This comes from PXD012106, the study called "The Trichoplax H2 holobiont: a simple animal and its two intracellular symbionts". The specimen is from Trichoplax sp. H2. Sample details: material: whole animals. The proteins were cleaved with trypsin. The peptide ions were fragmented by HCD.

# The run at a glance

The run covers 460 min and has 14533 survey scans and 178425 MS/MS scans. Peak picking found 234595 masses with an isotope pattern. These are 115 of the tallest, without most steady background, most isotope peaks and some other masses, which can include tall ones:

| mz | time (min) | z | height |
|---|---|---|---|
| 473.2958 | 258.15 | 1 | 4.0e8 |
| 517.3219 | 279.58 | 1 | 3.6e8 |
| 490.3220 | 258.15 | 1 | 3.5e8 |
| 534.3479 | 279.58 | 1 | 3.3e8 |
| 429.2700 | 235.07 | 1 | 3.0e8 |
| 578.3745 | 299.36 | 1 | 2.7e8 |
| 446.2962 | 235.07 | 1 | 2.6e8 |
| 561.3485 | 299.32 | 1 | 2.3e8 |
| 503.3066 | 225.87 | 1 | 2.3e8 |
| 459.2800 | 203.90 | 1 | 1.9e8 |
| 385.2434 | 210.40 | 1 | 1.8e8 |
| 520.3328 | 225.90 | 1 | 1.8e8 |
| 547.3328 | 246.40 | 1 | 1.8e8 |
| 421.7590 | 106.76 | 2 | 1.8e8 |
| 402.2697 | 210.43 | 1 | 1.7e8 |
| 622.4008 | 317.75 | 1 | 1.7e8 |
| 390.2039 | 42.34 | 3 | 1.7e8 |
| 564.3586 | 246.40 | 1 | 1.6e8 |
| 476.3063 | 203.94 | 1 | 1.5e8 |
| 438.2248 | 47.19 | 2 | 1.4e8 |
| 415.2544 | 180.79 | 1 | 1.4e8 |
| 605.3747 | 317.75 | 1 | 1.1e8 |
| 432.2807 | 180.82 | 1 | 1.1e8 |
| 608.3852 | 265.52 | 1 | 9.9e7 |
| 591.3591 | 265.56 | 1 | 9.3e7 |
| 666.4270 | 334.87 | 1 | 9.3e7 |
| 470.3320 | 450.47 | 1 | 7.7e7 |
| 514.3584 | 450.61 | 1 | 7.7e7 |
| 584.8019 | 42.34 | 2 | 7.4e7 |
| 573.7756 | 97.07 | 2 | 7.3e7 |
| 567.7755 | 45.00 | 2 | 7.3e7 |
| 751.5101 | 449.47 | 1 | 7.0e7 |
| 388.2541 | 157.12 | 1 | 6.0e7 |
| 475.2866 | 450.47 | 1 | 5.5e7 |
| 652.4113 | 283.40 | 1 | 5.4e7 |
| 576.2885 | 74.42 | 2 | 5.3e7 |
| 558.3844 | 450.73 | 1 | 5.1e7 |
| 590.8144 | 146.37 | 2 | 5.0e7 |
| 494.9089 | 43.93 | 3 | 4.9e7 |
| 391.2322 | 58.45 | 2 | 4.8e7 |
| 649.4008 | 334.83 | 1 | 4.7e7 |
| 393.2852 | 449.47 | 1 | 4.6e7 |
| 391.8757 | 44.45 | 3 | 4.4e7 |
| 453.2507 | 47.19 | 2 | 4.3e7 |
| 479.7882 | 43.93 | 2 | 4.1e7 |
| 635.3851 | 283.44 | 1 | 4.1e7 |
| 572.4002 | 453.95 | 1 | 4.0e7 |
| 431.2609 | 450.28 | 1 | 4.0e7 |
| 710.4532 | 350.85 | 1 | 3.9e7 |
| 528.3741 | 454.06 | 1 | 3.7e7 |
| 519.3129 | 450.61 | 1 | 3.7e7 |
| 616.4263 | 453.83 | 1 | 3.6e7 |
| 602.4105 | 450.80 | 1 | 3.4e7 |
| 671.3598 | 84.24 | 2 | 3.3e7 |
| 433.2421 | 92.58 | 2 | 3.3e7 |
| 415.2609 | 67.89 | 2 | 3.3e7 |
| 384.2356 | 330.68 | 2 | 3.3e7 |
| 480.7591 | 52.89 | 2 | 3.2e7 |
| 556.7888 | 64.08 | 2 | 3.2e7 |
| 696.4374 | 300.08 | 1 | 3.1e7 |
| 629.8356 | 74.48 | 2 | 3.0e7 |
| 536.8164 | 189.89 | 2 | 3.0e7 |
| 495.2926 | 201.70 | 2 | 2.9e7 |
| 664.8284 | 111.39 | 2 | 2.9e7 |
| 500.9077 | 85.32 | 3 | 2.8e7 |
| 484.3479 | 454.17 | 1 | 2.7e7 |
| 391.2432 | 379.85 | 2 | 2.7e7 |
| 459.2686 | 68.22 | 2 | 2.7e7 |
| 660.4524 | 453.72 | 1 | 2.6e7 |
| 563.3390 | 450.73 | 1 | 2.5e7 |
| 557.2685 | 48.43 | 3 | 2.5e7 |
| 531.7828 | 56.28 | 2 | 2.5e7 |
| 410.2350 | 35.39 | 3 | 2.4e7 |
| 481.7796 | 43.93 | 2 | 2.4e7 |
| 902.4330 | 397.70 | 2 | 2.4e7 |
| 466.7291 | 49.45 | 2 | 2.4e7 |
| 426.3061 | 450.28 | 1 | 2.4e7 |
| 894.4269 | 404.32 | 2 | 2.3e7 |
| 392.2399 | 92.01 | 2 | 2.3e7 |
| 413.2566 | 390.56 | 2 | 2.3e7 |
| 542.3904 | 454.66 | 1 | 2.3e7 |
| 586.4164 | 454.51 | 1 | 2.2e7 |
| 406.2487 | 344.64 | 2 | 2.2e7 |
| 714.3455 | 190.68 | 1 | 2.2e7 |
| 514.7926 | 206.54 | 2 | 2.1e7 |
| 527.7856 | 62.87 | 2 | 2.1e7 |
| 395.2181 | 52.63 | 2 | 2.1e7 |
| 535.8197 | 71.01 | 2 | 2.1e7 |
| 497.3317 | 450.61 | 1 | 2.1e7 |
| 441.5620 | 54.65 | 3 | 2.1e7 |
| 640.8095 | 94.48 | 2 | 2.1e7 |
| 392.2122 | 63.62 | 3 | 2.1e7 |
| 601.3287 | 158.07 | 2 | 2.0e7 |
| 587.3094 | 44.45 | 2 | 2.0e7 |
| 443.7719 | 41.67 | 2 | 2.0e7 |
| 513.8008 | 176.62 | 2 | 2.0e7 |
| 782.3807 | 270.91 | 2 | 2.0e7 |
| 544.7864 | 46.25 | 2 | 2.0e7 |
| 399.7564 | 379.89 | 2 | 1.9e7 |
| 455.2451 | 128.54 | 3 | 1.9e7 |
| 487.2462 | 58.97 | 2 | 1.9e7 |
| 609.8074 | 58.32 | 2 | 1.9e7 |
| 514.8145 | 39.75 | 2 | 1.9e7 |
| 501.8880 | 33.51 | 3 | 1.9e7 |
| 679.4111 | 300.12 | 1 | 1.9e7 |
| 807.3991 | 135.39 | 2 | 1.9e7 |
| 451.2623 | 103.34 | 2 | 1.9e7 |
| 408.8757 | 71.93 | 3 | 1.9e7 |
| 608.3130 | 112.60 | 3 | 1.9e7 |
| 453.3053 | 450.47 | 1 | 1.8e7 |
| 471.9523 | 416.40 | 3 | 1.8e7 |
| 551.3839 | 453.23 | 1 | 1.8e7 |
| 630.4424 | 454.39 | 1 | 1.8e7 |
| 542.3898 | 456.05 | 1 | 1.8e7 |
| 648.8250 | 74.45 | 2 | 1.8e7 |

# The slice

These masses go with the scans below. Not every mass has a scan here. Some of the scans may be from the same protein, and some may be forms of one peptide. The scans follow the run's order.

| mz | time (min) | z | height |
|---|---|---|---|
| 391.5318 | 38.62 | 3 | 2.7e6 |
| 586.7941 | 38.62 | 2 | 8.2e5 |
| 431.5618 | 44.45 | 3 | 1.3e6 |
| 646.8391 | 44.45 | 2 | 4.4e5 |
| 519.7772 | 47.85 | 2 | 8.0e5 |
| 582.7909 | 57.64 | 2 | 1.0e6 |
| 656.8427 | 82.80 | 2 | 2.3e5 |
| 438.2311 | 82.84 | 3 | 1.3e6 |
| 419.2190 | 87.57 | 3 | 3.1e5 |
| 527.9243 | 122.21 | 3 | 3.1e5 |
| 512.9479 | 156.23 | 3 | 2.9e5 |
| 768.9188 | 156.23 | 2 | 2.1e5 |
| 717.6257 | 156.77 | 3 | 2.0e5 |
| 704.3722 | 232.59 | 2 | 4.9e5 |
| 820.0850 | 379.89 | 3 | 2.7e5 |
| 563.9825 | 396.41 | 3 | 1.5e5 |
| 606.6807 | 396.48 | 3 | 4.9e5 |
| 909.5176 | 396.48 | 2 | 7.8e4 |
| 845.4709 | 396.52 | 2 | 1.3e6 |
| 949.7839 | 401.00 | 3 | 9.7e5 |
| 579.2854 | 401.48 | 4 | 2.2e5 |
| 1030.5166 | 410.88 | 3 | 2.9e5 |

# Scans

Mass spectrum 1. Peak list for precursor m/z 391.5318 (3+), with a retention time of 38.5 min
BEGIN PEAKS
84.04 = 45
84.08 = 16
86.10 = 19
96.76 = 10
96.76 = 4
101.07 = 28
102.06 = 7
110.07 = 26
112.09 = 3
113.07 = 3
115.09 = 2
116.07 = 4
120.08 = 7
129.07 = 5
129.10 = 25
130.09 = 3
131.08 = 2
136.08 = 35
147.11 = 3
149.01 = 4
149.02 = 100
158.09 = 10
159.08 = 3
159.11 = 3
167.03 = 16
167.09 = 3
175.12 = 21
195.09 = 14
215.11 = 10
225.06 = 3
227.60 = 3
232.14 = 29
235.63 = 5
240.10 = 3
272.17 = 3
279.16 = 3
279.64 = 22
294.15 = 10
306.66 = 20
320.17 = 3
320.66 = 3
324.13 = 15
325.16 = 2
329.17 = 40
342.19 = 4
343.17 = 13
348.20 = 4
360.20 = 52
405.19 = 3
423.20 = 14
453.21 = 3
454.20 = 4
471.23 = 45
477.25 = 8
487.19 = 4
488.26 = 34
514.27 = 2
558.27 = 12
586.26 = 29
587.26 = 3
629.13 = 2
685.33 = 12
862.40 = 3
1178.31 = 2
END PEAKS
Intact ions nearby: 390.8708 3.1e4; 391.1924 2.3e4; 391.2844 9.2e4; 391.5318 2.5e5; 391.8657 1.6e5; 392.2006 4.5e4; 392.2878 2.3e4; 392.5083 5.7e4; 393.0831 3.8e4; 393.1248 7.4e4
Fragment annotation: 175.12 -> y1 +R, 232.14 -> y2 +G, 360.20 -> y3 +Q, 488.26 -> y4 +Q, 294.15 -> b3 +VGH, 423.20 -> b4 +E, 586.26 -> b5 +Y, 685.33 -> b6 +V, 343.17 -> b6(2+), 471.23 -> b8(2+) +QQ, 158.09 -> y1-NH3, 215.11 -> y2-NH3, 342.19 -> y3-H2O, 862.40 -> y7-NH3, 405.19 -> b4-H2O, 129.10 -> a2, 558.27 -> a5, 167.09 -> int. GH-CO, 195.09 -> int. GH, 324.13 -> int. GHE, 487.19 -> int. GHEY, 84.04 -> Imm-E-H2O, 101.07 -> Imm-Q, 102.06 -> Imm-E, 110.07 -> Imm-H, 112.09 -> Imm-R-NH3, 136.08 -> Imm-Y
Leading candidate: VGHEYVQQGR
Chance of being right: 99%

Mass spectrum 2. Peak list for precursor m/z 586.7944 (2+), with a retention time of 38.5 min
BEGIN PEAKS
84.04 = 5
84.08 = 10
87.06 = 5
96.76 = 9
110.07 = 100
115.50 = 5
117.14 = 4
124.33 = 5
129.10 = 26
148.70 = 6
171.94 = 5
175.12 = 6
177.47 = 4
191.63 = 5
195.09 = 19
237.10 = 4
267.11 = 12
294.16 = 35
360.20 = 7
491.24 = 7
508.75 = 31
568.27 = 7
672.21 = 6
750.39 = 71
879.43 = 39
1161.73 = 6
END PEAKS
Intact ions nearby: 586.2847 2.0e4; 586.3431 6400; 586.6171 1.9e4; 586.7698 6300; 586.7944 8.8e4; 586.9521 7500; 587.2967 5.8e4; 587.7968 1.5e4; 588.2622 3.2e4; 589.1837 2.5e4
Same neutral mass as scan 1, in a different charge state and at about the same time. Recurring here: that scan's b3, y1 and y3.
Fragment annotation: 175.12 -> y1 +R, 360.20 -> y3 +QG, 750.39 -> y6 +YVQ, 879.43 -> y7 +E, 508.75 -> y8(2+) +H, 294.16 -> b3 +VGH, 129.10 -> a2, 195.09 -> int. GH, 267.11 -> int. HE, 84.04 -> Imm-E-H2O, 110.07 -> Imm-H
Leading candidate: VGHEYVQQGR
Chance of being right: 99%

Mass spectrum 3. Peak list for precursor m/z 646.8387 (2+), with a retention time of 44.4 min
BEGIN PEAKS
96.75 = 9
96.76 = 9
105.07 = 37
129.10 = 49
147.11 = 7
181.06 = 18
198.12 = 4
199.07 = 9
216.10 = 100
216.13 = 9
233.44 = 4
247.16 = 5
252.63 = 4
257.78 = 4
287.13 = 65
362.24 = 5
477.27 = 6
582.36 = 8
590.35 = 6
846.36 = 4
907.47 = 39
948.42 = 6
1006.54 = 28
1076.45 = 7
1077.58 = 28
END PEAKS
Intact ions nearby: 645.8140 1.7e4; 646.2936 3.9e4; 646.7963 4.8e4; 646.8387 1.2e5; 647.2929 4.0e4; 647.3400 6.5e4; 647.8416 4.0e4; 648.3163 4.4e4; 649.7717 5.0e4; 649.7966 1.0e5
Fragment annotation: 147.11 -> y1 +K, 362.24 -> y3 +SK, 477.27 -> y4 +D, 590.35 -> y5 +I, 907.47 -> y8 +TES, 1006.54 -> y9 +V, 1077.58 -> y10 +A, 216.10 -> b2 +SQ, 287.13 -> b3 +A, 129.10 -> y1-H2O, 199.07 -> b2-NH3, 198.12 -> int. SK-H2O, 216.13 -> int. SK
Leading candidate: SQAVTESIDSKK
Chance of being right: 99%

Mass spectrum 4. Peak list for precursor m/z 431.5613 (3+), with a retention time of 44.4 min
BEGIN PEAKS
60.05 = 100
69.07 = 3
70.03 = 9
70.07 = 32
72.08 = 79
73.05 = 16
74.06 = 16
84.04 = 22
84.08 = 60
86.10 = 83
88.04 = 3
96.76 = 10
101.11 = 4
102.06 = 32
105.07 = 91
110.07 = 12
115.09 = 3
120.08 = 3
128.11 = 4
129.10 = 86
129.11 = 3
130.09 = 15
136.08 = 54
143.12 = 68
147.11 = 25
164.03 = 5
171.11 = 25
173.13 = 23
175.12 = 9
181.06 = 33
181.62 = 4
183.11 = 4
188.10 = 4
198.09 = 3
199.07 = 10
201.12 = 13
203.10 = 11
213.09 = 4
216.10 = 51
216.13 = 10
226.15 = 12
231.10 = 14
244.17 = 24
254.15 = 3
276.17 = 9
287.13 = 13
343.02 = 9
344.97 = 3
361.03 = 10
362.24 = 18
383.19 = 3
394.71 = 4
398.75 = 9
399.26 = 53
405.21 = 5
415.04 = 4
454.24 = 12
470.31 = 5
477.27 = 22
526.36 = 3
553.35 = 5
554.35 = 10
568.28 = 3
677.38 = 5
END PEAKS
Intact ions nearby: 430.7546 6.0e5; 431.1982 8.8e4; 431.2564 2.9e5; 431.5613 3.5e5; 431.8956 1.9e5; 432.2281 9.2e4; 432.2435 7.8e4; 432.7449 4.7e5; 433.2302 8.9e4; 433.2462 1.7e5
Same neutral mass as scan 3, at another charge and at about the same time. Recurring here: scan 3's b2, b3, y1, y3 and y4.
Fragment annotation: 147.11 -> y1 +K, 74.06 -> y1(2+), 362.24 -> y3 +SK, 181.62 -> y3(2+), 477.27 -> y4 +D, 677.38 -> y6 +SI, 454.24 -> y8(2+) +TE, 216.10 -> b2 +SQ, 287.13 -> b3 +A, 129.10 -> y1-H2O, 130.09 -> y1-NH3, 394.71 -> y7-H2O(2+), 198.09 -> b2-H2O, 199.07 -> b2-NH3, 60.05 -> a1, 188.10 -> a2, 72.08 -> Imm-V, 84.04 -> Imm-E-H2O, 84.08 -> Imm-K-NH3, 86.10 -> Imm-L/I, 88.04 -> Imm-D, 101.11 -> Imm-K, 102.06 -> Imm-E
Leading candidate: SQAVTESIDSKK
Chance of being right: 99%

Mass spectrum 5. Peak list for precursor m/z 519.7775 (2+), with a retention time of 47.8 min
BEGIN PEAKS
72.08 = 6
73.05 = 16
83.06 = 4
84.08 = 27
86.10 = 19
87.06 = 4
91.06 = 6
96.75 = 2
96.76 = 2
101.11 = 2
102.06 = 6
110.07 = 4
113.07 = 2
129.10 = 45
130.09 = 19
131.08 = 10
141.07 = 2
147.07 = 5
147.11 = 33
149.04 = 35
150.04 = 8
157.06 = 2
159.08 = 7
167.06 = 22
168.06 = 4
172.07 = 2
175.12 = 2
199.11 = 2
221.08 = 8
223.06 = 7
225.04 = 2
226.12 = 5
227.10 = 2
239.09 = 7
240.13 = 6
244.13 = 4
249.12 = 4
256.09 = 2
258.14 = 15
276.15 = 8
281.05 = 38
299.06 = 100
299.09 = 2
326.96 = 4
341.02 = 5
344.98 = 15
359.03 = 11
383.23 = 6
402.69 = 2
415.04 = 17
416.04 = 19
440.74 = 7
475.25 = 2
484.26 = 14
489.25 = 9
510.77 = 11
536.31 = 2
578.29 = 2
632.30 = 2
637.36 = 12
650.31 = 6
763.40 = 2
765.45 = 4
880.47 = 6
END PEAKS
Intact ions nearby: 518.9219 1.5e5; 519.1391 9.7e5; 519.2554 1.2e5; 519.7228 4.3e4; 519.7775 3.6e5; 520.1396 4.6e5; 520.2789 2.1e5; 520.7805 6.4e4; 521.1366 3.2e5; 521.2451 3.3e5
Fragment annotation: 147.11 -> y1 +K, 276.15 -> y2 +E, 536.31 -> y4 +FI, 637.36 -> y5 +T, 765.45 -> y6 +K, 383.23 -> y6(2+), 880.47 -> y7 +D, 440.74 -> y7(2+), 484.26 -> y8(2+) +S, 159.08 -> b2 +AS, 650.31 -> b6, 763.40 -> b7 +I, 129.10 -> y1-H2O, 130.09 -> y1-NH3, 258.14 -> y2-H2O, 475.25 -> y8-H2O(2+), 141.07 -> b2-H2O, 256.09 -> b3-H2O, 632.30 -> b6-H2O, 131.08 -> a2, 510.77 -> precursor-H2O(2+), 84.08 -> Imm-K-NH3, 86.10 -> Imm-L/I, 101.11 -> Imm-K, 102.06 -> Imm-E
Leading candidate: ASDKTFIEK
Chance of being right: 99%

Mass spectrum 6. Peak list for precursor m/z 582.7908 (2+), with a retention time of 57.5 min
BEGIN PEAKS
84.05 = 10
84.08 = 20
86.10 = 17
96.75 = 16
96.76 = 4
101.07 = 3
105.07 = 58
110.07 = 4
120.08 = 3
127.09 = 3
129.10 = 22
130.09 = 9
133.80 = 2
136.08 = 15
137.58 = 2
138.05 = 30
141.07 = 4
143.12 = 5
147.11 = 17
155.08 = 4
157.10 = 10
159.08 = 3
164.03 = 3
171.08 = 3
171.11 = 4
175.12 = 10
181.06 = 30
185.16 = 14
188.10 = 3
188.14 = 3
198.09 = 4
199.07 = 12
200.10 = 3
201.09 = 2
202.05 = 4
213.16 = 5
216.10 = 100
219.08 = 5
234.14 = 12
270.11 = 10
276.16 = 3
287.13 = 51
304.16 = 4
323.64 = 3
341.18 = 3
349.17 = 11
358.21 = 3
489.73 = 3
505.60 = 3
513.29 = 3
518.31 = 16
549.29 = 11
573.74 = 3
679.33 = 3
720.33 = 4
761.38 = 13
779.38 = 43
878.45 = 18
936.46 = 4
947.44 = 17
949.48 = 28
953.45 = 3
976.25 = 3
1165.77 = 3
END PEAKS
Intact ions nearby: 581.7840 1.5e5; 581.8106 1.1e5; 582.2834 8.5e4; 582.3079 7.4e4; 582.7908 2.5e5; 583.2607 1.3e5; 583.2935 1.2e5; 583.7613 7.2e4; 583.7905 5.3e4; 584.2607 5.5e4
Relative to scan 4, the neutral mass is about 128.10 Da lighter. Shared peaks include that scan's b2, b3 and y1. Shifted by that mass: that scan's y3 to 234.14 (y2 here), y4 to 349.17 (y3 here), y6 to 549.29 (y5 here).
Fragment annotation: 147.11 -> y1 +K, 234.14 -> y2 +S, 349.17 -> y3 +D, 549.29 -> y5 +SI, 779.38 -> y7 +TE, 878.45 -> y8 +V, 949.48 -> y9 +A, 216.10 -> b2 +SQ, 287.13 -> b3 +A, 129.10 -> y1-H2O, 130.09 -> y1-NH3, 761.38 -> y7-H2O, 198.09 -> b2-H2O, 199.07 -> b2-NH3, 270.11 -> b3-NH3, 188.10 -> a2, 143.12 -> int. AV-CO, 171.11 -> int. AV, 200.10 -> int. QA, 84.05 -> Imm-E-H2O, 84.08 -> Imm-K-NH3, 86.10 -> Imm-L/I, 101.07 -> Imm-Q
Leading candidate: SQAVTESIDSK
Chance of being right: 99%

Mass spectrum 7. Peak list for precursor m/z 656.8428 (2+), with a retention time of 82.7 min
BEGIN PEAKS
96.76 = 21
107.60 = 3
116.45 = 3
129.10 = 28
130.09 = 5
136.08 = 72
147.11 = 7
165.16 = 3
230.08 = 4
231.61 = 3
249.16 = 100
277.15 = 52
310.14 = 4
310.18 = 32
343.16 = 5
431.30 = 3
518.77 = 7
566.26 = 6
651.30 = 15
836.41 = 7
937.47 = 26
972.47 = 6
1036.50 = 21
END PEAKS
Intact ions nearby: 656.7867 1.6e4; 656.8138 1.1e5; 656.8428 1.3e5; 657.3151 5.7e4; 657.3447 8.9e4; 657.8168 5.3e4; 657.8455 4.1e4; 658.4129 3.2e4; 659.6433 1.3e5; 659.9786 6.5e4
Fragment annotation: 147.11 -> y1 +K, 310.18 -> y2 +Y, 651.30 -> y5 +PED, 836.41 -> y7 +GK, 937.47 -> y8 +T, 518.77 -> y9(2+) +V, 277.15 -> b2 +YL, 129.10 -> y1-H2O, 130.09 -> y1-NH3, 249.16 -> a2, 136.08 -> Imm-Y
Leading candidate: YLVTGKPEDYK
Chance of being right: 99%

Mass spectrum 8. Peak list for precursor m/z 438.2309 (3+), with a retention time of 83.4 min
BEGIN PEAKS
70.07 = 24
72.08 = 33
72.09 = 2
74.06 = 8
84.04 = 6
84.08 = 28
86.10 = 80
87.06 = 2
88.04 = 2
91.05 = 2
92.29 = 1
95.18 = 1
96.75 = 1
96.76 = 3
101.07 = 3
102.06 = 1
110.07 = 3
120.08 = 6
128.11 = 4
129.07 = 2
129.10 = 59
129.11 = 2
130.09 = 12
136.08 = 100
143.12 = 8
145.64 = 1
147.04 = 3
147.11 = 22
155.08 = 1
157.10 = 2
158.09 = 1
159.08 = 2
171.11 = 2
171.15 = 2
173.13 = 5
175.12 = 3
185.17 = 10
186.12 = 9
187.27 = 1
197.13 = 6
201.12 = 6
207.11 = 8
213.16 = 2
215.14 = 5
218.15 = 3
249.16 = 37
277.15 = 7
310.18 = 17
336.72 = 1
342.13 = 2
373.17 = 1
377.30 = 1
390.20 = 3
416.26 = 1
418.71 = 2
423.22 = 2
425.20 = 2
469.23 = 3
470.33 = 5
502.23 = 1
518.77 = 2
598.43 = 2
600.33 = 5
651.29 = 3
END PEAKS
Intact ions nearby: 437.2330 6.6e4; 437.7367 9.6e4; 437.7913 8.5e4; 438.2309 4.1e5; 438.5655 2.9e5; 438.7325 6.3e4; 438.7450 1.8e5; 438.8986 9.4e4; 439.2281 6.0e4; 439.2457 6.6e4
Same neutral mass as scan 7, at another charge. Shared peaks include scan 7's b2, y1, y2, y5 and y9(2+).
Fragment annotation: 147.11 -> y1 +K, 74.06 -> y1(2+), 310.18 -> y2 +Y, 425.20 -> y3 +D, 651.29 -> y5 +PE, 390.20 -> y6(2+) +K, 418.71 -> y7(2+) +G, 469.23 -> y8(2+) +T, 518.77 -> y9(2+) +V, 277.15 -> b2 +YL, 129.10 -> y1-H2O, 130.09 -> y1-NH3, 249.16 -> a2, 159.08 -> int. TG, 173.13 -> int. VT-CO, 185.17 -> int. LV-CO, 186.12 -> int. GK, 201.12 -> int. VT, 213.16 -> int. LV, 342.13 -> int. PED, 70.07 -> Imm-P, 72.08 -> Imm-V, 84.04 -> Imm-E-H2O, 84.08 -> Imm-K-NH3, 86.10 -> Imm-L/I, 88.04 -> Imm-D, 102.06 -> Imm-E, 136.08 -> Imm-Y
Leading candidate: YLVTGKPEDYK
Chance of being right: 99%

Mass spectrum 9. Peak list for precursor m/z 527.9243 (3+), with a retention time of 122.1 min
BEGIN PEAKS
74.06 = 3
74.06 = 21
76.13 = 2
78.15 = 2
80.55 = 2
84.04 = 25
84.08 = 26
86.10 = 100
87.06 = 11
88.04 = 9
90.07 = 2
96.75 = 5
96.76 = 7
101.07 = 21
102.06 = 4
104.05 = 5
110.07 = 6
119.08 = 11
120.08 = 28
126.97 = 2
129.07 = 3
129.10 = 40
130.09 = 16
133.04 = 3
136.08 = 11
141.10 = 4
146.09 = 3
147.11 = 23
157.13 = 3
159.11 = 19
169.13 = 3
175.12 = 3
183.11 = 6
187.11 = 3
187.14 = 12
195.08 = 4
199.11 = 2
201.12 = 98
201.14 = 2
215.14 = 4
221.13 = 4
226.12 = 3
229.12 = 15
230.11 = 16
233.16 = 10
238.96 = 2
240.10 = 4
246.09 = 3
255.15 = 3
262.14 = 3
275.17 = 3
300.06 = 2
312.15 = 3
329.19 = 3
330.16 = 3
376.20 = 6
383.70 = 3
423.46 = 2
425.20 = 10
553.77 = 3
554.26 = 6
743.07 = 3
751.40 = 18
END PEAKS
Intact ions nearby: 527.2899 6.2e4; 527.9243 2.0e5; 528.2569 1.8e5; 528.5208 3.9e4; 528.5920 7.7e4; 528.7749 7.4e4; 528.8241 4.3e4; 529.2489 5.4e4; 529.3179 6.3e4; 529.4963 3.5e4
Fragment annotation: 147.11 -> y1 +K, 74.06 -> y1(2+), 262.14 -> y2 +D, 425.20 -> y3 +Y, 751.40 -> y6 +PTK, 376.20 -> y6(2+), 229.12 -> b2 +DL, 330.16 -> b3 +T, 129.10 -> y1-H2O, 130.09 -> y1-NH3, 553.77 -> y9-H2O(2+), 554.26 -> y9-NH3(2+), 312.15 -> b3-H2O, 88.04 -> a1, 201.12 -> a2, 187.14 -> int. LT-CO, 199.11 -> int. PT, 215.14 -> int. LT, 230.11 -> int. TQ, 246.09 -> int. MN, 84.04 -> Imm-Q-NH3, 84.08 -> Imm-K-NH3, 86.10 -> Imm-L/I, 87.06 -> Imm-N, 101.07 -> Imm-Q, 104.05 -> Imm-M, 136.08 -> Imm-Y
Leading candidate: DLTQQMNPTKYDK
Chance of being right: 99%

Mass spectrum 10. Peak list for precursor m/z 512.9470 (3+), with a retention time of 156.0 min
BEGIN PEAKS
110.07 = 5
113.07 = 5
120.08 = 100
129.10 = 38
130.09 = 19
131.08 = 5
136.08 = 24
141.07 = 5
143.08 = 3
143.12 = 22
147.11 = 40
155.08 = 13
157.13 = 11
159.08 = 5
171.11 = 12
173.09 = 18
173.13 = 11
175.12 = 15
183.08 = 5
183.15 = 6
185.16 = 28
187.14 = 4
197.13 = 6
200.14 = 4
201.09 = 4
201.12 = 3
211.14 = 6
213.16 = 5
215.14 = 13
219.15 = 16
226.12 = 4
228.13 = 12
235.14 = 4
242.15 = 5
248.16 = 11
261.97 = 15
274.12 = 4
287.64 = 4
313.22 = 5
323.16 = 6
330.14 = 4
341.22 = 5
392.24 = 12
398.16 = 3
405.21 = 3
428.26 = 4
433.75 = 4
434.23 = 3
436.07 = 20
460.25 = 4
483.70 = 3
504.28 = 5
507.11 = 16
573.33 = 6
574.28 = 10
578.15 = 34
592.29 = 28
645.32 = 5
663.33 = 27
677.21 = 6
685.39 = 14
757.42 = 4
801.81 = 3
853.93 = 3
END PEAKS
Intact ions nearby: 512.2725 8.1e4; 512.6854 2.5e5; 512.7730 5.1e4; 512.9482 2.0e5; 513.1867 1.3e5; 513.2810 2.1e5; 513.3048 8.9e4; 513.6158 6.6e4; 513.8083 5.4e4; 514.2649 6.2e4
Fragment annotation: 147.11 -> y1 +K, 248.16 -> y2 +T, 434.23 -> y4 +GE, 592.29 -> y6 +GT, 663.33 -> y7 +A, 213.16 -> b2 +VI, 341.22 -> b3 +Q, 504.28 -> b4 +Y, 129.10 -> y1-H2O, 130.09 -> y1-NH3, 574.28 -> y6-H2O, 287.64 -> y6-H2O(2+), 645.32 -> y7-H2O, 323.16 -> y7-H2O(2+), 757.42 -> b7-H2O, 185.16 -> a2, 313.22 -> a3, 228.13 -> int. VAG, 136.08 -> Imm-Y
Leading candidate: VIQYVATVAGTGETK
Chance of being right: 99%

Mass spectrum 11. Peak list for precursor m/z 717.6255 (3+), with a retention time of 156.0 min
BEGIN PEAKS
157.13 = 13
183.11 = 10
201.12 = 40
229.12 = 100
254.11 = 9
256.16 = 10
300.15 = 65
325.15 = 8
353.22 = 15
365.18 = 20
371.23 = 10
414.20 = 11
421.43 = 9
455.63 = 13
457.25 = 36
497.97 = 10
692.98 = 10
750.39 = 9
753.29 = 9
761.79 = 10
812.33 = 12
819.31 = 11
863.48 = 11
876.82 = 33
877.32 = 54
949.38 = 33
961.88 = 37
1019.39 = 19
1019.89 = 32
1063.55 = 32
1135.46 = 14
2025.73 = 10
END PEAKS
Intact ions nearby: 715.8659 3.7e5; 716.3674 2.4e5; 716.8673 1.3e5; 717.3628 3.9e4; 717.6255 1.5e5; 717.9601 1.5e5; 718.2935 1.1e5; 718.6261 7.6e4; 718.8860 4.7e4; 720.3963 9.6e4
Fragment annotation: 365.18 -> y3 +SMK, 812.33 -> y7, 949.38 -> y8 +H, 1135.46 -> y9 +W, 761.79 -> y12(2+) +EEE, 819.31 -> y13(2+) +D, 876.82 -> y14(2+) +D, 961.88 -> y16(2+) +AV, 1019.39 -> y17(2+) +D, 229.12 -> b2 +ID, 300.15 -> b3 +A, 753.29 -> y12-NH3(2+), 201.12 -> a2, 877.32 -> y14(2+) 13C, 1019.89 -> y17(2+) 13C
Leading candidate: IDAVDDEEEWHATC[Carbamidomethyl]DSMK
Chance of being right: 99%

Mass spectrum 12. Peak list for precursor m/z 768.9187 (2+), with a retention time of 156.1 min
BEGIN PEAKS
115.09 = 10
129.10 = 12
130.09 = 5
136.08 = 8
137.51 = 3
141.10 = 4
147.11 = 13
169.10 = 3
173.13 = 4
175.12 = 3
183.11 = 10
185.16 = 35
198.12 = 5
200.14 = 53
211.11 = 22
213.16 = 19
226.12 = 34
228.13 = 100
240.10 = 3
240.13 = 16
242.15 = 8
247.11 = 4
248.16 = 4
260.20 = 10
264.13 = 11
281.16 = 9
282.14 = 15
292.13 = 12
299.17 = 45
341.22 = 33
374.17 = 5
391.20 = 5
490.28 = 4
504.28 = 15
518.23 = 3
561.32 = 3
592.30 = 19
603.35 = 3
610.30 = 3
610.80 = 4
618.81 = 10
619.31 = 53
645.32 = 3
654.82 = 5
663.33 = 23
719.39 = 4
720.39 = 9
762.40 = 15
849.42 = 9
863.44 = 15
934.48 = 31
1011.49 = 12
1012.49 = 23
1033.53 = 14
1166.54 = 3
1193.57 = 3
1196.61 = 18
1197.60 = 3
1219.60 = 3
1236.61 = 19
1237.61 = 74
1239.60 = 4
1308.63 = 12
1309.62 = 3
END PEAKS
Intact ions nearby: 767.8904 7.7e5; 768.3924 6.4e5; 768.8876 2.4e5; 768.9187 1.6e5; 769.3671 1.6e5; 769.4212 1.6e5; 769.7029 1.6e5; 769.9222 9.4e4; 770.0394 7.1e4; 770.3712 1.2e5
The same neutral mass as scan 10, in a different charge state and at about the same time. Recurring here: that scan's b2, b3, b4, y1, y2, y6 and y7.
Fragment annotation: 147.11 -> y1 +K, 248.16 -> y2 +T, 592.30 -> y6, 663.33 -> y7 +A, 762.40 -> y8 +V, 863.44 -> y9 +T, 934.48 -> y10 +A, 1196.61 -> y12 +YV, 719.39 -> y14(2+) +IQ, 213.16 -> b2 +VI, 341.22 -> b3 +Q, 504.28 -> b4 +Y, 603.35 -> b5 +V, 129.10 -> y1-H2O, 130.09 -> y1-NH3, 645.32 -> y7-H2O, 185.16 -> a2, 391.20 -> int. QYV, 136.08 -> Imm-Y
Leading candidate: VIQYVATVAGTGETK
Chance of being right: 99%
Probable second peptide in the scan: NLAPQYESAATELK, 2+, precursor 767.89. Ions: 228.13 -> b2, 260.20 -> y2, 299.17 -> b3, 561.32 -> y5, 1011.49 -> y9, 1236.61 -> y11

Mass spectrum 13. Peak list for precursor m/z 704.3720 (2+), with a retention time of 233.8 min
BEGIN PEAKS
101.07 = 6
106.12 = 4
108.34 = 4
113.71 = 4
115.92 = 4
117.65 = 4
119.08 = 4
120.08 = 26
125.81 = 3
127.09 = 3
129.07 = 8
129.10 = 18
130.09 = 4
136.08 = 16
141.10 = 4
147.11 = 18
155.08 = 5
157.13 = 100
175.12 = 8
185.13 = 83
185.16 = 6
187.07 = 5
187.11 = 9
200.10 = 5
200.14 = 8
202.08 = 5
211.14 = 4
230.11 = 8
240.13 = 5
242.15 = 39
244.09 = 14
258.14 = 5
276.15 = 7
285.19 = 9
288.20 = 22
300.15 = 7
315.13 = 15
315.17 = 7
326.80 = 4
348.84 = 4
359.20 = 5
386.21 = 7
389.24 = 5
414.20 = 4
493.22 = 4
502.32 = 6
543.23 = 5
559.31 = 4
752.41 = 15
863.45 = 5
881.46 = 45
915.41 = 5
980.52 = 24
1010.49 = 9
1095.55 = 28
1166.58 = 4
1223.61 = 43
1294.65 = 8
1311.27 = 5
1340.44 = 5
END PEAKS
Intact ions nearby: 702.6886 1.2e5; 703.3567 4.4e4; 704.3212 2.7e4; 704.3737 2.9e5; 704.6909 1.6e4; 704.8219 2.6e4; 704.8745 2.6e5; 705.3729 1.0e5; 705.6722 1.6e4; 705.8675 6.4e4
Fragment annotation: 147.11 -> y1 +K, 276.15 -> y2 +E, 389.24 -> y3 +L, 502.32 -> y4 +L, 752.41 -> y6 +SY, 881.46 -> y7 +E, 980.52 -> y8 +V, 1095.55 -> y9 +D, 1166.58 -> y10 +A, 1223.61 -> y11 +G, 1294.65 -> y12 +A, 185.13 -> b2 +IA, 242.15 -> b3 +G, 129.10 -> y1-H2O, 130.09 -> y1-NH3, 258.14 -> y2-H2O, 863.45 -> y7-H2O, 157.13 -> a2, 101.07 -> int. AG-CO, 129.07 -> int. AG, 187.07 -> int. AD, 200.10 -> int. AGA, 244.09 -> int. GAD, 315.13 -> int. AGAD, 493.22 -> int. ESYL, 136.08 -> Imm-Y
Leading candidate: IAGADVESYLLEK
Chance of being right: 99%

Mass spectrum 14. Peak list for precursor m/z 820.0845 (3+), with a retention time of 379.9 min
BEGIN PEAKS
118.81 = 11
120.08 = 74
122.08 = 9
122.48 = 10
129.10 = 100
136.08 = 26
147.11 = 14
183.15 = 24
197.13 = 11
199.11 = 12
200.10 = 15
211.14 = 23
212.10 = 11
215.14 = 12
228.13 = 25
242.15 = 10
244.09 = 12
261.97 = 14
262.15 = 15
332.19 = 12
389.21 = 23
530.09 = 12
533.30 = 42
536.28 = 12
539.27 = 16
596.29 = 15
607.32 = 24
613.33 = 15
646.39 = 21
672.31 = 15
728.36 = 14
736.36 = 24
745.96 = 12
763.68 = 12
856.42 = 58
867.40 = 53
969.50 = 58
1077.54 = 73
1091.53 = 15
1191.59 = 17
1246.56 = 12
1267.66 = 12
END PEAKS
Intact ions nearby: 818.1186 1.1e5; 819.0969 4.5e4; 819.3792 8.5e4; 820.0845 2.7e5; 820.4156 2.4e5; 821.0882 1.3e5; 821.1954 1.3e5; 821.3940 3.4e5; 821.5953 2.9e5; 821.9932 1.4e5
Fragment annotation: 147.11 -> y1 +K, 332.19 -> y3 +NA, 389.21 -> y4 +G, 536.28 -> y5 +F, 607.32 -> y6 +A, 736.36 -> y7 +E, 867.40 -> y8 +M, 1077.54 -> y10 +PL, 539.27 -> y10(2+), 1191.59 -> y11 +N, 596.29 -> y11(2+), 613.33 -> b5, 728.36 -> b6 +D, 856.42 -> b7 +Q, 969.50 -> b8 +I, 1267.66 -> b11 +VQA, 129.10 -> y1-H2O, 120.08 -> b2-H2O(2+), 183.15 -> int. PL-CO, 200.10 -> int. QA, 211.14 -> int. PL, 212.10 -> int. NP, 228.13 -> int. NL, 242.15 -> int. QI, 244.09 -> int. DQ
Leading candidate: KQNLEDQIVQANPLMEAFGNAK
Chance of being right: 99%

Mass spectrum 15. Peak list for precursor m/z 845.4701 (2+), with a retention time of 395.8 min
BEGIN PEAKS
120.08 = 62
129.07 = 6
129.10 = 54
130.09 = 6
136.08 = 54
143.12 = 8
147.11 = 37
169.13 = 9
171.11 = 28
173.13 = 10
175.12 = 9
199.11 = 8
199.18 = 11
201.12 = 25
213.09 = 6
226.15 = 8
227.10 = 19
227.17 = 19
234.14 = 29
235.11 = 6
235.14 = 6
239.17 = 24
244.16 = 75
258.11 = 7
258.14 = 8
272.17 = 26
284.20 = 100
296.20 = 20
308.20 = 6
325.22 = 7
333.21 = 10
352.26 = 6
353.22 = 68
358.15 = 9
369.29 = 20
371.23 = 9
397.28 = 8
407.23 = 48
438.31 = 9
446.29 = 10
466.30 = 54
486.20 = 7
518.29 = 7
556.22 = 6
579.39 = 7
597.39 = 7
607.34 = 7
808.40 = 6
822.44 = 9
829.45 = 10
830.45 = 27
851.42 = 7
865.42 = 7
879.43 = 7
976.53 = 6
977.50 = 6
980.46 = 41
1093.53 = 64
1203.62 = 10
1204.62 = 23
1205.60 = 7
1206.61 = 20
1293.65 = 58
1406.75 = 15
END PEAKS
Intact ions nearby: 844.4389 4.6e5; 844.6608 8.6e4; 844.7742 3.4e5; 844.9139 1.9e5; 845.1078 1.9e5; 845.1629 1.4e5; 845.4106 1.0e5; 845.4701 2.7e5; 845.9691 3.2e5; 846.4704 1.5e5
Fragment annotation: 147.11 -> y1 +K, 244.16 -> y2 +P, 407.23 -> y3 +Y, 607.34 -> y5 +SI, 865.42 -> y7 +EE, 980.46 -> y8 +D, 1093.53 -> y9 +L, 1206.61 -> y10 +I, 1293.65 -> y11 +S, 1406.75 -> y12 +L, 171.11 -> b2 +LG, 284.20 -> b3 +I, 397.28 -> b4 +L, 597.39 -> b6 +SI, 129.10 -> y1-H2O, 130.09 -> y1-NH3, 226.15 -> y2-H2O, 466.30 -> b5-H2O, 579.39 -> b6-H2O, 143.12 -> a2, 369.29 -> a4, 173.13 -> int. LS-CO, 199.18 -> int. IL-CO, 201.12 -> int. LS, 227.17 -> int. IL, 371.23 -> int. GILS, 136.08 -> Imm-Y
Leading candidate: LGILSILDEESIYPK
Chance of being right: 99%

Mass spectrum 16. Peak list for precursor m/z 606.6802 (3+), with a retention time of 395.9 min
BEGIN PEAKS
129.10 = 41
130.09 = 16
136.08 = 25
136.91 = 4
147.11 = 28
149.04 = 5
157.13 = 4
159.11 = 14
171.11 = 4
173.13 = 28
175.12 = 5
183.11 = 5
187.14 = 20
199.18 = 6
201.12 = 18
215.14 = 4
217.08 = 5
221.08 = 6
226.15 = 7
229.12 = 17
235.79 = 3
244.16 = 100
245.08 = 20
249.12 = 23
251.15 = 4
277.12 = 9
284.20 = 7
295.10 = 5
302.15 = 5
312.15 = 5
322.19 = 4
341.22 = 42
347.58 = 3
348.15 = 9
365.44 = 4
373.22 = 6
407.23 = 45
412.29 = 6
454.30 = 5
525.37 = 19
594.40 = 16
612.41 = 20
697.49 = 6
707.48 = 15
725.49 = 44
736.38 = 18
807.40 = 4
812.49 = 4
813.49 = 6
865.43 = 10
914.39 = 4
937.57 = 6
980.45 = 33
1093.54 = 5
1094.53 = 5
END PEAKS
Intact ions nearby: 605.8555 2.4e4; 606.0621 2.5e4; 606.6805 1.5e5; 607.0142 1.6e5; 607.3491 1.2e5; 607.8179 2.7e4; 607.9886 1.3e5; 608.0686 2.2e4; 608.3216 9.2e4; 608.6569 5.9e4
Against scan 15, the neutral mass is about 128.09 Da heavier. The peaks in common include that scan's y1, y2, y3, y7, y8 and y9. Shifted by that mass: scan 15's b3 to 412.29 (b4 here), b4 to 525.37 (b5 here), b6 to 725.49 (b7 here).
Fragment annotation: 147.11 -> y1 +K, 244.16 -> y2 +P, 407.23 -> y3 +Y, 736.38 -> y6 +ESI, 865.43 -> y7 +E, 980.45 -> y8 +D, 1093.54 -> y9 +L, 412.29 -> b4, 525.37 -> b5 +L, 612.41 -> b6 +S, 725.49 -> b7 +I, 129.10 -> y1-H2O, 130.09 -> y1-NH3, 226.15 -> y2-H2O, 594.40 -> b6-H2O, 707.48 -> b7-H2O, 697.49 -> a7, 171.11 -> int. LG, 173.13 -> int. LS-CO, 183.11 -> int. LS-H2O, 201.12 -> int. LS, 217.08 -> int. ES, 229.12 -> int. LD, 245.08 -> int. DE, 284.20 -> int. LGI, 136.08 -> Imm-Y, 1094.53 -> y9 13C
Leading candidate: KLGILSILDEESIYPK
Chance of being right: 99%

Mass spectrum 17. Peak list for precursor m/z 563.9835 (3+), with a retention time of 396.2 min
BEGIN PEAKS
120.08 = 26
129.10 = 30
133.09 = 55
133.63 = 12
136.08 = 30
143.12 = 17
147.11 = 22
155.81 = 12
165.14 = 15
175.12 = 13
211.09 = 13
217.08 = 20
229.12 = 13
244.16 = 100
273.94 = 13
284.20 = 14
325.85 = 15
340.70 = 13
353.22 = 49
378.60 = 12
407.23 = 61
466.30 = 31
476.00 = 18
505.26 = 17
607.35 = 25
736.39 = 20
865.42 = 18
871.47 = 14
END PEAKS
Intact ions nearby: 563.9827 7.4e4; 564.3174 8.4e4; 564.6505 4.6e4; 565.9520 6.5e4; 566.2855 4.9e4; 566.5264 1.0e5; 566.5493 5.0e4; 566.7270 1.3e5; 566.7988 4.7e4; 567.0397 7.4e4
Same neutral mass as scan 15, in a different charge state and at about the same time. Recurring here: that scan's b3, y1, y2, y3, y5 and y7.
Fragment annotation: 147.11 -> y1 +K, 244.16 -> y2 +P, 407.23 -> y3 +Y, 607.35 -> y5 +SI, 736.39 -> y6 +E, 865.42 -> y7 +E, 284.20 -> b3 +LGI, 129.10 -> y1-H2O, 466.30 -> b5-H2O, 143.12 -> a2, 217.08 -> int. ES, 229.12 -> int. LD, 136.08 -> Imm-Y
Leading candidate: LGILSILDEESIYPK
Chance of being right: 99%

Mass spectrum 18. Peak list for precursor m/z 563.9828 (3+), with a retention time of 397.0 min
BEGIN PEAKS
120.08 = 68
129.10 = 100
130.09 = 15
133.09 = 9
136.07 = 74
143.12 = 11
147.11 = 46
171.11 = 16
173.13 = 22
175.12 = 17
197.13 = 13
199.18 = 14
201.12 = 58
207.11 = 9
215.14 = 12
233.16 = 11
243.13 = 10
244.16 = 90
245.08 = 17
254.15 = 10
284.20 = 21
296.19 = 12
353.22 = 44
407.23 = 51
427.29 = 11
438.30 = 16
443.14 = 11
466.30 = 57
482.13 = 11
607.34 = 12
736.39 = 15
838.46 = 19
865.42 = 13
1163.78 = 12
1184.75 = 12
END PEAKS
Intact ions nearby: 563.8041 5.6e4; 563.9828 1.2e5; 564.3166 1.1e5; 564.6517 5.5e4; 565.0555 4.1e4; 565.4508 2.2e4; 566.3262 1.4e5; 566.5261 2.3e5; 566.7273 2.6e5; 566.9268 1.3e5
Same neutral mass as scan 15, in a different charge state. Recurring here: scan 15's b2, b3, y1, y2, y3, y5 and y7.
Fragment annotation: 147.11 -> y1 +K, 244.16 -> y2 +P, 407.23 -> y3 +Y, 607.34 -> y5 +SI, 736.39 -> y6 +E, 865.42 -> y7 +E, 171.11 -> b2 +LG, 284.20 -> b3 +I, 129.10 -> y1-H2O, 130.09 -> y1-NH3, 466.30 -> b5-H2O, 143.12 -> a2, 173.13 -> int. LS-CO, 201.12 -> int. LS, 245.08 -> int. DE, 427.29 -> int. ILSI, 136.07 -> Imm-Y
Leading candidate: LGILSILDEESIYPK
Chance of being right: 99%

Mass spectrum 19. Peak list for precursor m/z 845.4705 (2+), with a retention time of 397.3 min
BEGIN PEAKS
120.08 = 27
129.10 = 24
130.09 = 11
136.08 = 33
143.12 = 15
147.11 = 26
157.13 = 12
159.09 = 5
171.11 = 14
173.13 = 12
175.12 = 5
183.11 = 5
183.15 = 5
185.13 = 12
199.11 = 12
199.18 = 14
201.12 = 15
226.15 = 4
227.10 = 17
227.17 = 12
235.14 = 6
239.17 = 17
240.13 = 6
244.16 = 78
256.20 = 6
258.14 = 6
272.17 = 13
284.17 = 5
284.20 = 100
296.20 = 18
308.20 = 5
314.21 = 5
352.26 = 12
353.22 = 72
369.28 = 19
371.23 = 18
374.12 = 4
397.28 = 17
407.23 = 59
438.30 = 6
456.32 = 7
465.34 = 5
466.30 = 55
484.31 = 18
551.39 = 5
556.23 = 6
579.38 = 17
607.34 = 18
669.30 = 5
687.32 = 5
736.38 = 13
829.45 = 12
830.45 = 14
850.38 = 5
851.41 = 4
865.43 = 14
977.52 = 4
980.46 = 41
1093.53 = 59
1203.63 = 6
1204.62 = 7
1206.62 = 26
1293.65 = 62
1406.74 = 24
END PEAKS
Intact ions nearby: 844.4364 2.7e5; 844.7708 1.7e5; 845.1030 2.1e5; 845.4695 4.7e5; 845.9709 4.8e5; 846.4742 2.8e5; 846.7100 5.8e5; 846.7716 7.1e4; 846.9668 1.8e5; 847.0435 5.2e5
The same neutral mass as scan 18, at another charge and at about the same time. Shared peaks include that scan's b2, b3, y1, y2, y3, y5, y6 and y7.
Fragment annotation: 147.11 -> y1 +K, 244.16 -> y2 +P, 407.23 -> y3 +Y, 607.34 -> y5 +SI, 736.38 -> y6 +E, 865.43 -> y7 +E, 980.46 -> y8 +D, 1093.53 -> y9 +L, 1206.62 -> y10 +I, 1293.65 -> y11 +S, 1406.74 -> y12 +L, 171.11 -> b2 +LG, 284.20 -> b3 +I, 397.28 -> b4 +L, 484.31 -> b5 +S, 129.10 -> y1-H2O, 130.09 -> y1-NH3, 226.15 -> y2-H2O, 466.30 -> b5-H2O, 579.38 -> b6-H2O, 143.12 -> a2, 256.20 -> a3, 369.28 -> a4, 456.32 -> a5, 173.13 -> int. LS-CO, 183.11 -> int. LS-H2O, 199.18 -> int. IL-CO, 201.12 -> int. LS, 227.17 -> int. IL, 296.20 -> int. ILS-H2O, 314.21 -> int. ILS, 371.23 -> int. GILS, 374.12 -> int. DEE, 136.08 -> Imm-Y
Leading candidate: LGILSILDEESIYPK
Chance of being right: 99%

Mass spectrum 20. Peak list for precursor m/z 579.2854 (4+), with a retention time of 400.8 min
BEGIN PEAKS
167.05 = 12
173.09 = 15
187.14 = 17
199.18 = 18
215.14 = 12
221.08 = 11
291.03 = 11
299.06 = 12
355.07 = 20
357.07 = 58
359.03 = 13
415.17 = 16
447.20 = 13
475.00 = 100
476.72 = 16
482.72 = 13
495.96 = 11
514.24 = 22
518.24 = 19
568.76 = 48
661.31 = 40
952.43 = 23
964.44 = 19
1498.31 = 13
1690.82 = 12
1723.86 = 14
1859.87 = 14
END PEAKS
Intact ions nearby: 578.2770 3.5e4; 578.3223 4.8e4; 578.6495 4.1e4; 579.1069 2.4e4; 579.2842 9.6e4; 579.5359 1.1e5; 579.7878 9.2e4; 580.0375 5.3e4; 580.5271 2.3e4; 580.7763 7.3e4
Fragment annotation: 447.20 -> y7(2+), 964.44 -> y8 +A, 482.72 -> y8(2+), 518.24 -> y9(2+) +A, 568.76 -> y10(2+) +T, 415.17 -> b3 +NYH, 514.24 -> b4 +V, 661.31 -> b5 +F, 952.43 -> b7 +YQ, 476.72 -> b7(2+)
Leading candidate: NYHVFYQILTAADDQMKEK
Chance of being right: 90%

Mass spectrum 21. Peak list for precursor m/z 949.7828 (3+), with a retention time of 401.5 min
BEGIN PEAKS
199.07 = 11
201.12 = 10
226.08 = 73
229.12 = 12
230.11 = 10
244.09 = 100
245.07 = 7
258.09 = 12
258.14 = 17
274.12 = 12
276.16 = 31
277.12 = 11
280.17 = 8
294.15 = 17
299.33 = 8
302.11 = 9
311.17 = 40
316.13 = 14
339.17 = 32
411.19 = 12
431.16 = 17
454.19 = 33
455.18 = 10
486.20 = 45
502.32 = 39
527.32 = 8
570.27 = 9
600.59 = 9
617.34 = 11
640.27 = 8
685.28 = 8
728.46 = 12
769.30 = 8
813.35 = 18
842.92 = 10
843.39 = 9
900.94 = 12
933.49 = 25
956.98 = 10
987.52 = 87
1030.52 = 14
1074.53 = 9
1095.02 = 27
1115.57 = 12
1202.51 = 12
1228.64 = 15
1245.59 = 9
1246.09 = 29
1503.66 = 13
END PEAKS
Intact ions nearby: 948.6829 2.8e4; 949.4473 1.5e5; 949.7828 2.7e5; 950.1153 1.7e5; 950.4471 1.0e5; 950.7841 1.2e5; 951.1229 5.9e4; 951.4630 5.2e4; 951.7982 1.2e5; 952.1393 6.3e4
Fragment annotation: 276.16 -> y2 +EK, 502.32 -> y4 +LI, 617.34 -> y5 +D, 987.52 -> y8 +PC[Carbamidomethyl]I, 1115.57 -> y9 +Q, 1228.64 -> y10 +L, 842.92 -> y14(2+), 956.98 -> y16(2+) +ID, 1030.52 -> y17(2+) +F, 1095.02 -> y18(2+) +E, 1245.59 -> y20(2+) +DW, 244.09 -> b2 +EN, 1503.66 -> b12, 258.14 -> y2-H2O, 226.08 -> b2-H2O, 339.17 -> b3-H2O, 454.19 -> b4-H2O, 455.18 -> b4-NH3, 640.27 -> b5-H2O, 769.30 -> b6-H2O, 201.12 -> int. ID-CO, 229.12 -> int. ID, 258.09 -> int. PC[Carbamidomethyl], 274.12 -> int. DW-CO, 277.12 -> int. EF, 302.11 -> int. DW, 316.13 -> int. WE, 431.16 -> int. DWE, 486.20 -> int. PC[Carbamidomethyl]ID, 1246.09 -> y20(2+) 13C
Leading candidate: ENIDWEFIDFGHDLQPC[Carbamidomethyl]IDLIEK with an M+1 precursor
Chance of being right: 99%

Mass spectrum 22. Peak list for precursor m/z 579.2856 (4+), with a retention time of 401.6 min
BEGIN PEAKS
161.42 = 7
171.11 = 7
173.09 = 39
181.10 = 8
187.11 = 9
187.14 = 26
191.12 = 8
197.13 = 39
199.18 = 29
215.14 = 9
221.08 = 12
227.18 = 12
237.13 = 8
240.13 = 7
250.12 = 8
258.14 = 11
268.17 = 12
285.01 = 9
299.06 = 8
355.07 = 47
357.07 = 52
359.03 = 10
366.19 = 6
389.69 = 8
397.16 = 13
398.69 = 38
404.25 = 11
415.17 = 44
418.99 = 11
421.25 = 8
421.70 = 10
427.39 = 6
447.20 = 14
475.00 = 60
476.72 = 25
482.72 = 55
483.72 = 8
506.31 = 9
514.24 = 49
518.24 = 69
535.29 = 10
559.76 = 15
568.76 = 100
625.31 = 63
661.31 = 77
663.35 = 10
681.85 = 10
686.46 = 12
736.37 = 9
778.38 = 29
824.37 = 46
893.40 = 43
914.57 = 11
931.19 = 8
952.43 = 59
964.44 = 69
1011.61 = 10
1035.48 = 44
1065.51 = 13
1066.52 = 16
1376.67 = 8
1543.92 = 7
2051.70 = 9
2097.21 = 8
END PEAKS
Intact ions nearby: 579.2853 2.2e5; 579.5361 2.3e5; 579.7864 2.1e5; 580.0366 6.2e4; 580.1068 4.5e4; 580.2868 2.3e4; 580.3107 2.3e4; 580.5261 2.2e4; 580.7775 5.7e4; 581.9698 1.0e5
The same precursor as scan 20. The peaks in common include that scan's b5, b7, b7(2+), y7(2+), y8, y8(2+), y9(2+) and y10(2+).
Fragment annotation: 404.25 -> y3 +KEK, 535.29 -> y4 +M, 663.35 -> y5 +Q, 778.38 -> y6 +D, 389.69 -> y6(2+), 893.40 -> y7 +D, 447.20 -> y7(2+), 964.44 -> y8 +A, 482.72 -> y8(2+), 1035.48 -> y9 +A, 518.24 -> y9(2+), 568.76 -> y10(2+) +T, 625.31 -> y11(2+) +L, 681.85 -> y12(2+) +I, 415.17 -> b3 +NYH, 514.24 -> b4 +V, 661.31 -> b5 +F, 824.37 -> b6 +Y, 952.43 -> b7 +Q, 476.72 -> b7(2+), 1065.51 -> b8 +I, 258.14 -> y2-H2O, 559.76 -> y10-H2O(2+), 397.16 -> b3-H2O, 250.12 -> a2, 173.09 -> int. TA, 187.14 -> int. LT-CO, 197.13 -> int. LT-H2O, 199.18 -> int. IL-CO, 215.14 -> int. LT, 227.18 -> int. IL, 237.13 -> int. HV, 1066.52 -> b8 13C
Leading candidate: NYHVFYQILTAADDQMKEK
Chance of being right: 99%

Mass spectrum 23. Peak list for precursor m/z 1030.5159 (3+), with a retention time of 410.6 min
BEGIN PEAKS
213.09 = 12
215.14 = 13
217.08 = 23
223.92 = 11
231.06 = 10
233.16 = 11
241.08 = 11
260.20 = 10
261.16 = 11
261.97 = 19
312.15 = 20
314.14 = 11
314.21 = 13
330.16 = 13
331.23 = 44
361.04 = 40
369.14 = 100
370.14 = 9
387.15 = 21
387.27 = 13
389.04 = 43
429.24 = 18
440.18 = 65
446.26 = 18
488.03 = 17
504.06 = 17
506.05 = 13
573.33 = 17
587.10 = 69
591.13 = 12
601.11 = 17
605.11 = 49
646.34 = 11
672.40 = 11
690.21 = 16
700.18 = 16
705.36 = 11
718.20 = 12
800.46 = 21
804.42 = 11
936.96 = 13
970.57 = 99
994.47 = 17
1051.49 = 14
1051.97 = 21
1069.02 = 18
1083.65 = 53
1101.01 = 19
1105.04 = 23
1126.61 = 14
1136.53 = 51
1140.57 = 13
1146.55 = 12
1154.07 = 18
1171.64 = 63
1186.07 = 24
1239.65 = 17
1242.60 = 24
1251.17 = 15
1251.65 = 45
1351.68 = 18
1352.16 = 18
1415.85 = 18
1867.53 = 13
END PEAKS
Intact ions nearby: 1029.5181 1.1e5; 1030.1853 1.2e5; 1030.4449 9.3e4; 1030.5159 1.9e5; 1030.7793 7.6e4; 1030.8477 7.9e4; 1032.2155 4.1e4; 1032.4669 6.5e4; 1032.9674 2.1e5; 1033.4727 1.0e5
Fragment annotation: 387.27 -> y3 +LVR, 573.33 -> y5 +AD, 672.40 -> y6 +V, 800.46 -> y7 +Q, 970.57 -> y9 +GI, 1083.65 -> y10 +L, 1251.17 -> y23(2+), 387.15 -> b3 +EEQ, 241.08 -> b2-H2O, 369.14 -> b3-H2O, 440.18 -> b4-H2O, 314.14 -> int. PDT
Leading candidate: EEQAEC[Carbamidomethyl]PDTADAEKVAFLLGIQVADLVR with an M+2 precursor
Chance of being right: 90%

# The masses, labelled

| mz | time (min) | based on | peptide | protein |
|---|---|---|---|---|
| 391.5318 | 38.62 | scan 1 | VGHEYVQQGR | Myosin motor domain-containing protein (B3RQ46) |
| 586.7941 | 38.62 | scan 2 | VGHEYVQQGR | Myosin motor domain-containing protein (B3RQ46) |
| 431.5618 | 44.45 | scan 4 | SQAVTESIDSKK | Myosin motor domain-containing protein (B3RQ46) |
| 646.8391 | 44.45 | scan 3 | SQAVTESIDSKK | Myosin motor domain-containing protein (B3RQ46) |
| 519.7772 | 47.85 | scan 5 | ASDKTFIEK | Myosin motor domain-containing protein (B3RQ46) |
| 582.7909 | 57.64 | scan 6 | SQAVTESIDSK | Myosin motor domain-containing protein (B3RQ46) |
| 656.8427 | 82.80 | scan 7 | YLVTGKPEDYK | Myosin motor domain-containing protein (B3RQ46) |
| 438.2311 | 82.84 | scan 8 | YLVTGKPEDYK | Myosin motor domain-containing protein (B3RQ46) |
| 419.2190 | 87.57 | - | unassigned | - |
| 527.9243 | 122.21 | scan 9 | DLTQQMNPTKYDK | Myosin motor domain-containing protein (B3RQ46) |
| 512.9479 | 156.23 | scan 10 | VIQYVATVAGTGETK | Myosin motor domain-containing protein (B3RQ46) |
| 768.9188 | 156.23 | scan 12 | VIQYVATVAGTGETK | Myosin motor domain-containing protein (B3RQ46) |
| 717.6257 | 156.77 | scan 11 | IDAVDDEEEWHATC[Carbamidomethyl]DSMK | Myosin motor domain-containing protein (B3RQ46) |
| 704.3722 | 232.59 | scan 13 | IAGADVESYLLEK | Myosin motor domain-containing protein (B3RQ46) |
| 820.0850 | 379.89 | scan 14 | KQNLEDQIVQANPLMEAFGNAK | Myosin motor domain-containing protein (B3RQ46) |
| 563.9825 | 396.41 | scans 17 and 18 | LGILSILDEESIYPK | Myosin motor domain-containing protein (B3RQ46) |
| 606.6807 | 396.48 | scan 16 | KLGILSILDEESIYPK | Myosin motor domain-containing protein (B3RQ46) |
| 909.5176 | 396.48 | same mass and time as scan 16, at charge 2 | KLGILSILDEESIYPK | Myosin motor domain-containing protein (B3RQ46) |
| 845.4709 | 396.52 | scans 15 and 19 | LGILSILDEESIYPK | Myosin motor domain-containing protein (B3RQ46) |
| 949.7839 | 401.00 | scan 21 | ENIDWEFIDFGHDLQPC[Carbamidomethyl]IDLIEK with an M+1 precursor | Myosin motor domain-containing protein (B3RQ46) |
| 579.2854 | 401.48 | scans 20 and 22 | NYHVFYQILTAADDQMKEK | Myosin motor domain-containing protein (B3RQ46) |
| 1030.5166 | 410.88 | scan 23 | EEQAEC[Carbamidomethyl]PDTADAEKVAFLLGIQVADLVR with an M+2 precursor | Myosin motor domain-containing protein (B3RQ46) |

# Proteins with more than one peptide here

- Scans 1, 2, 3, 4, 5, 6, 7, 8, 9, 10, 11, 12, 13, 14, 15, 16, 17, 18, 19, 20, 21, 22 and 23: 15 peptides of Myosin motor domain-containing protein (TRIADDRAFT_20764, B3RQ46, Trichoplax adhaerens). These scans cover residues 12-23, 62-74, 179-193, 197-218, 242-254, 266-295, 304-321, 354-381, 390-399 and 488-535 of its 850 residues.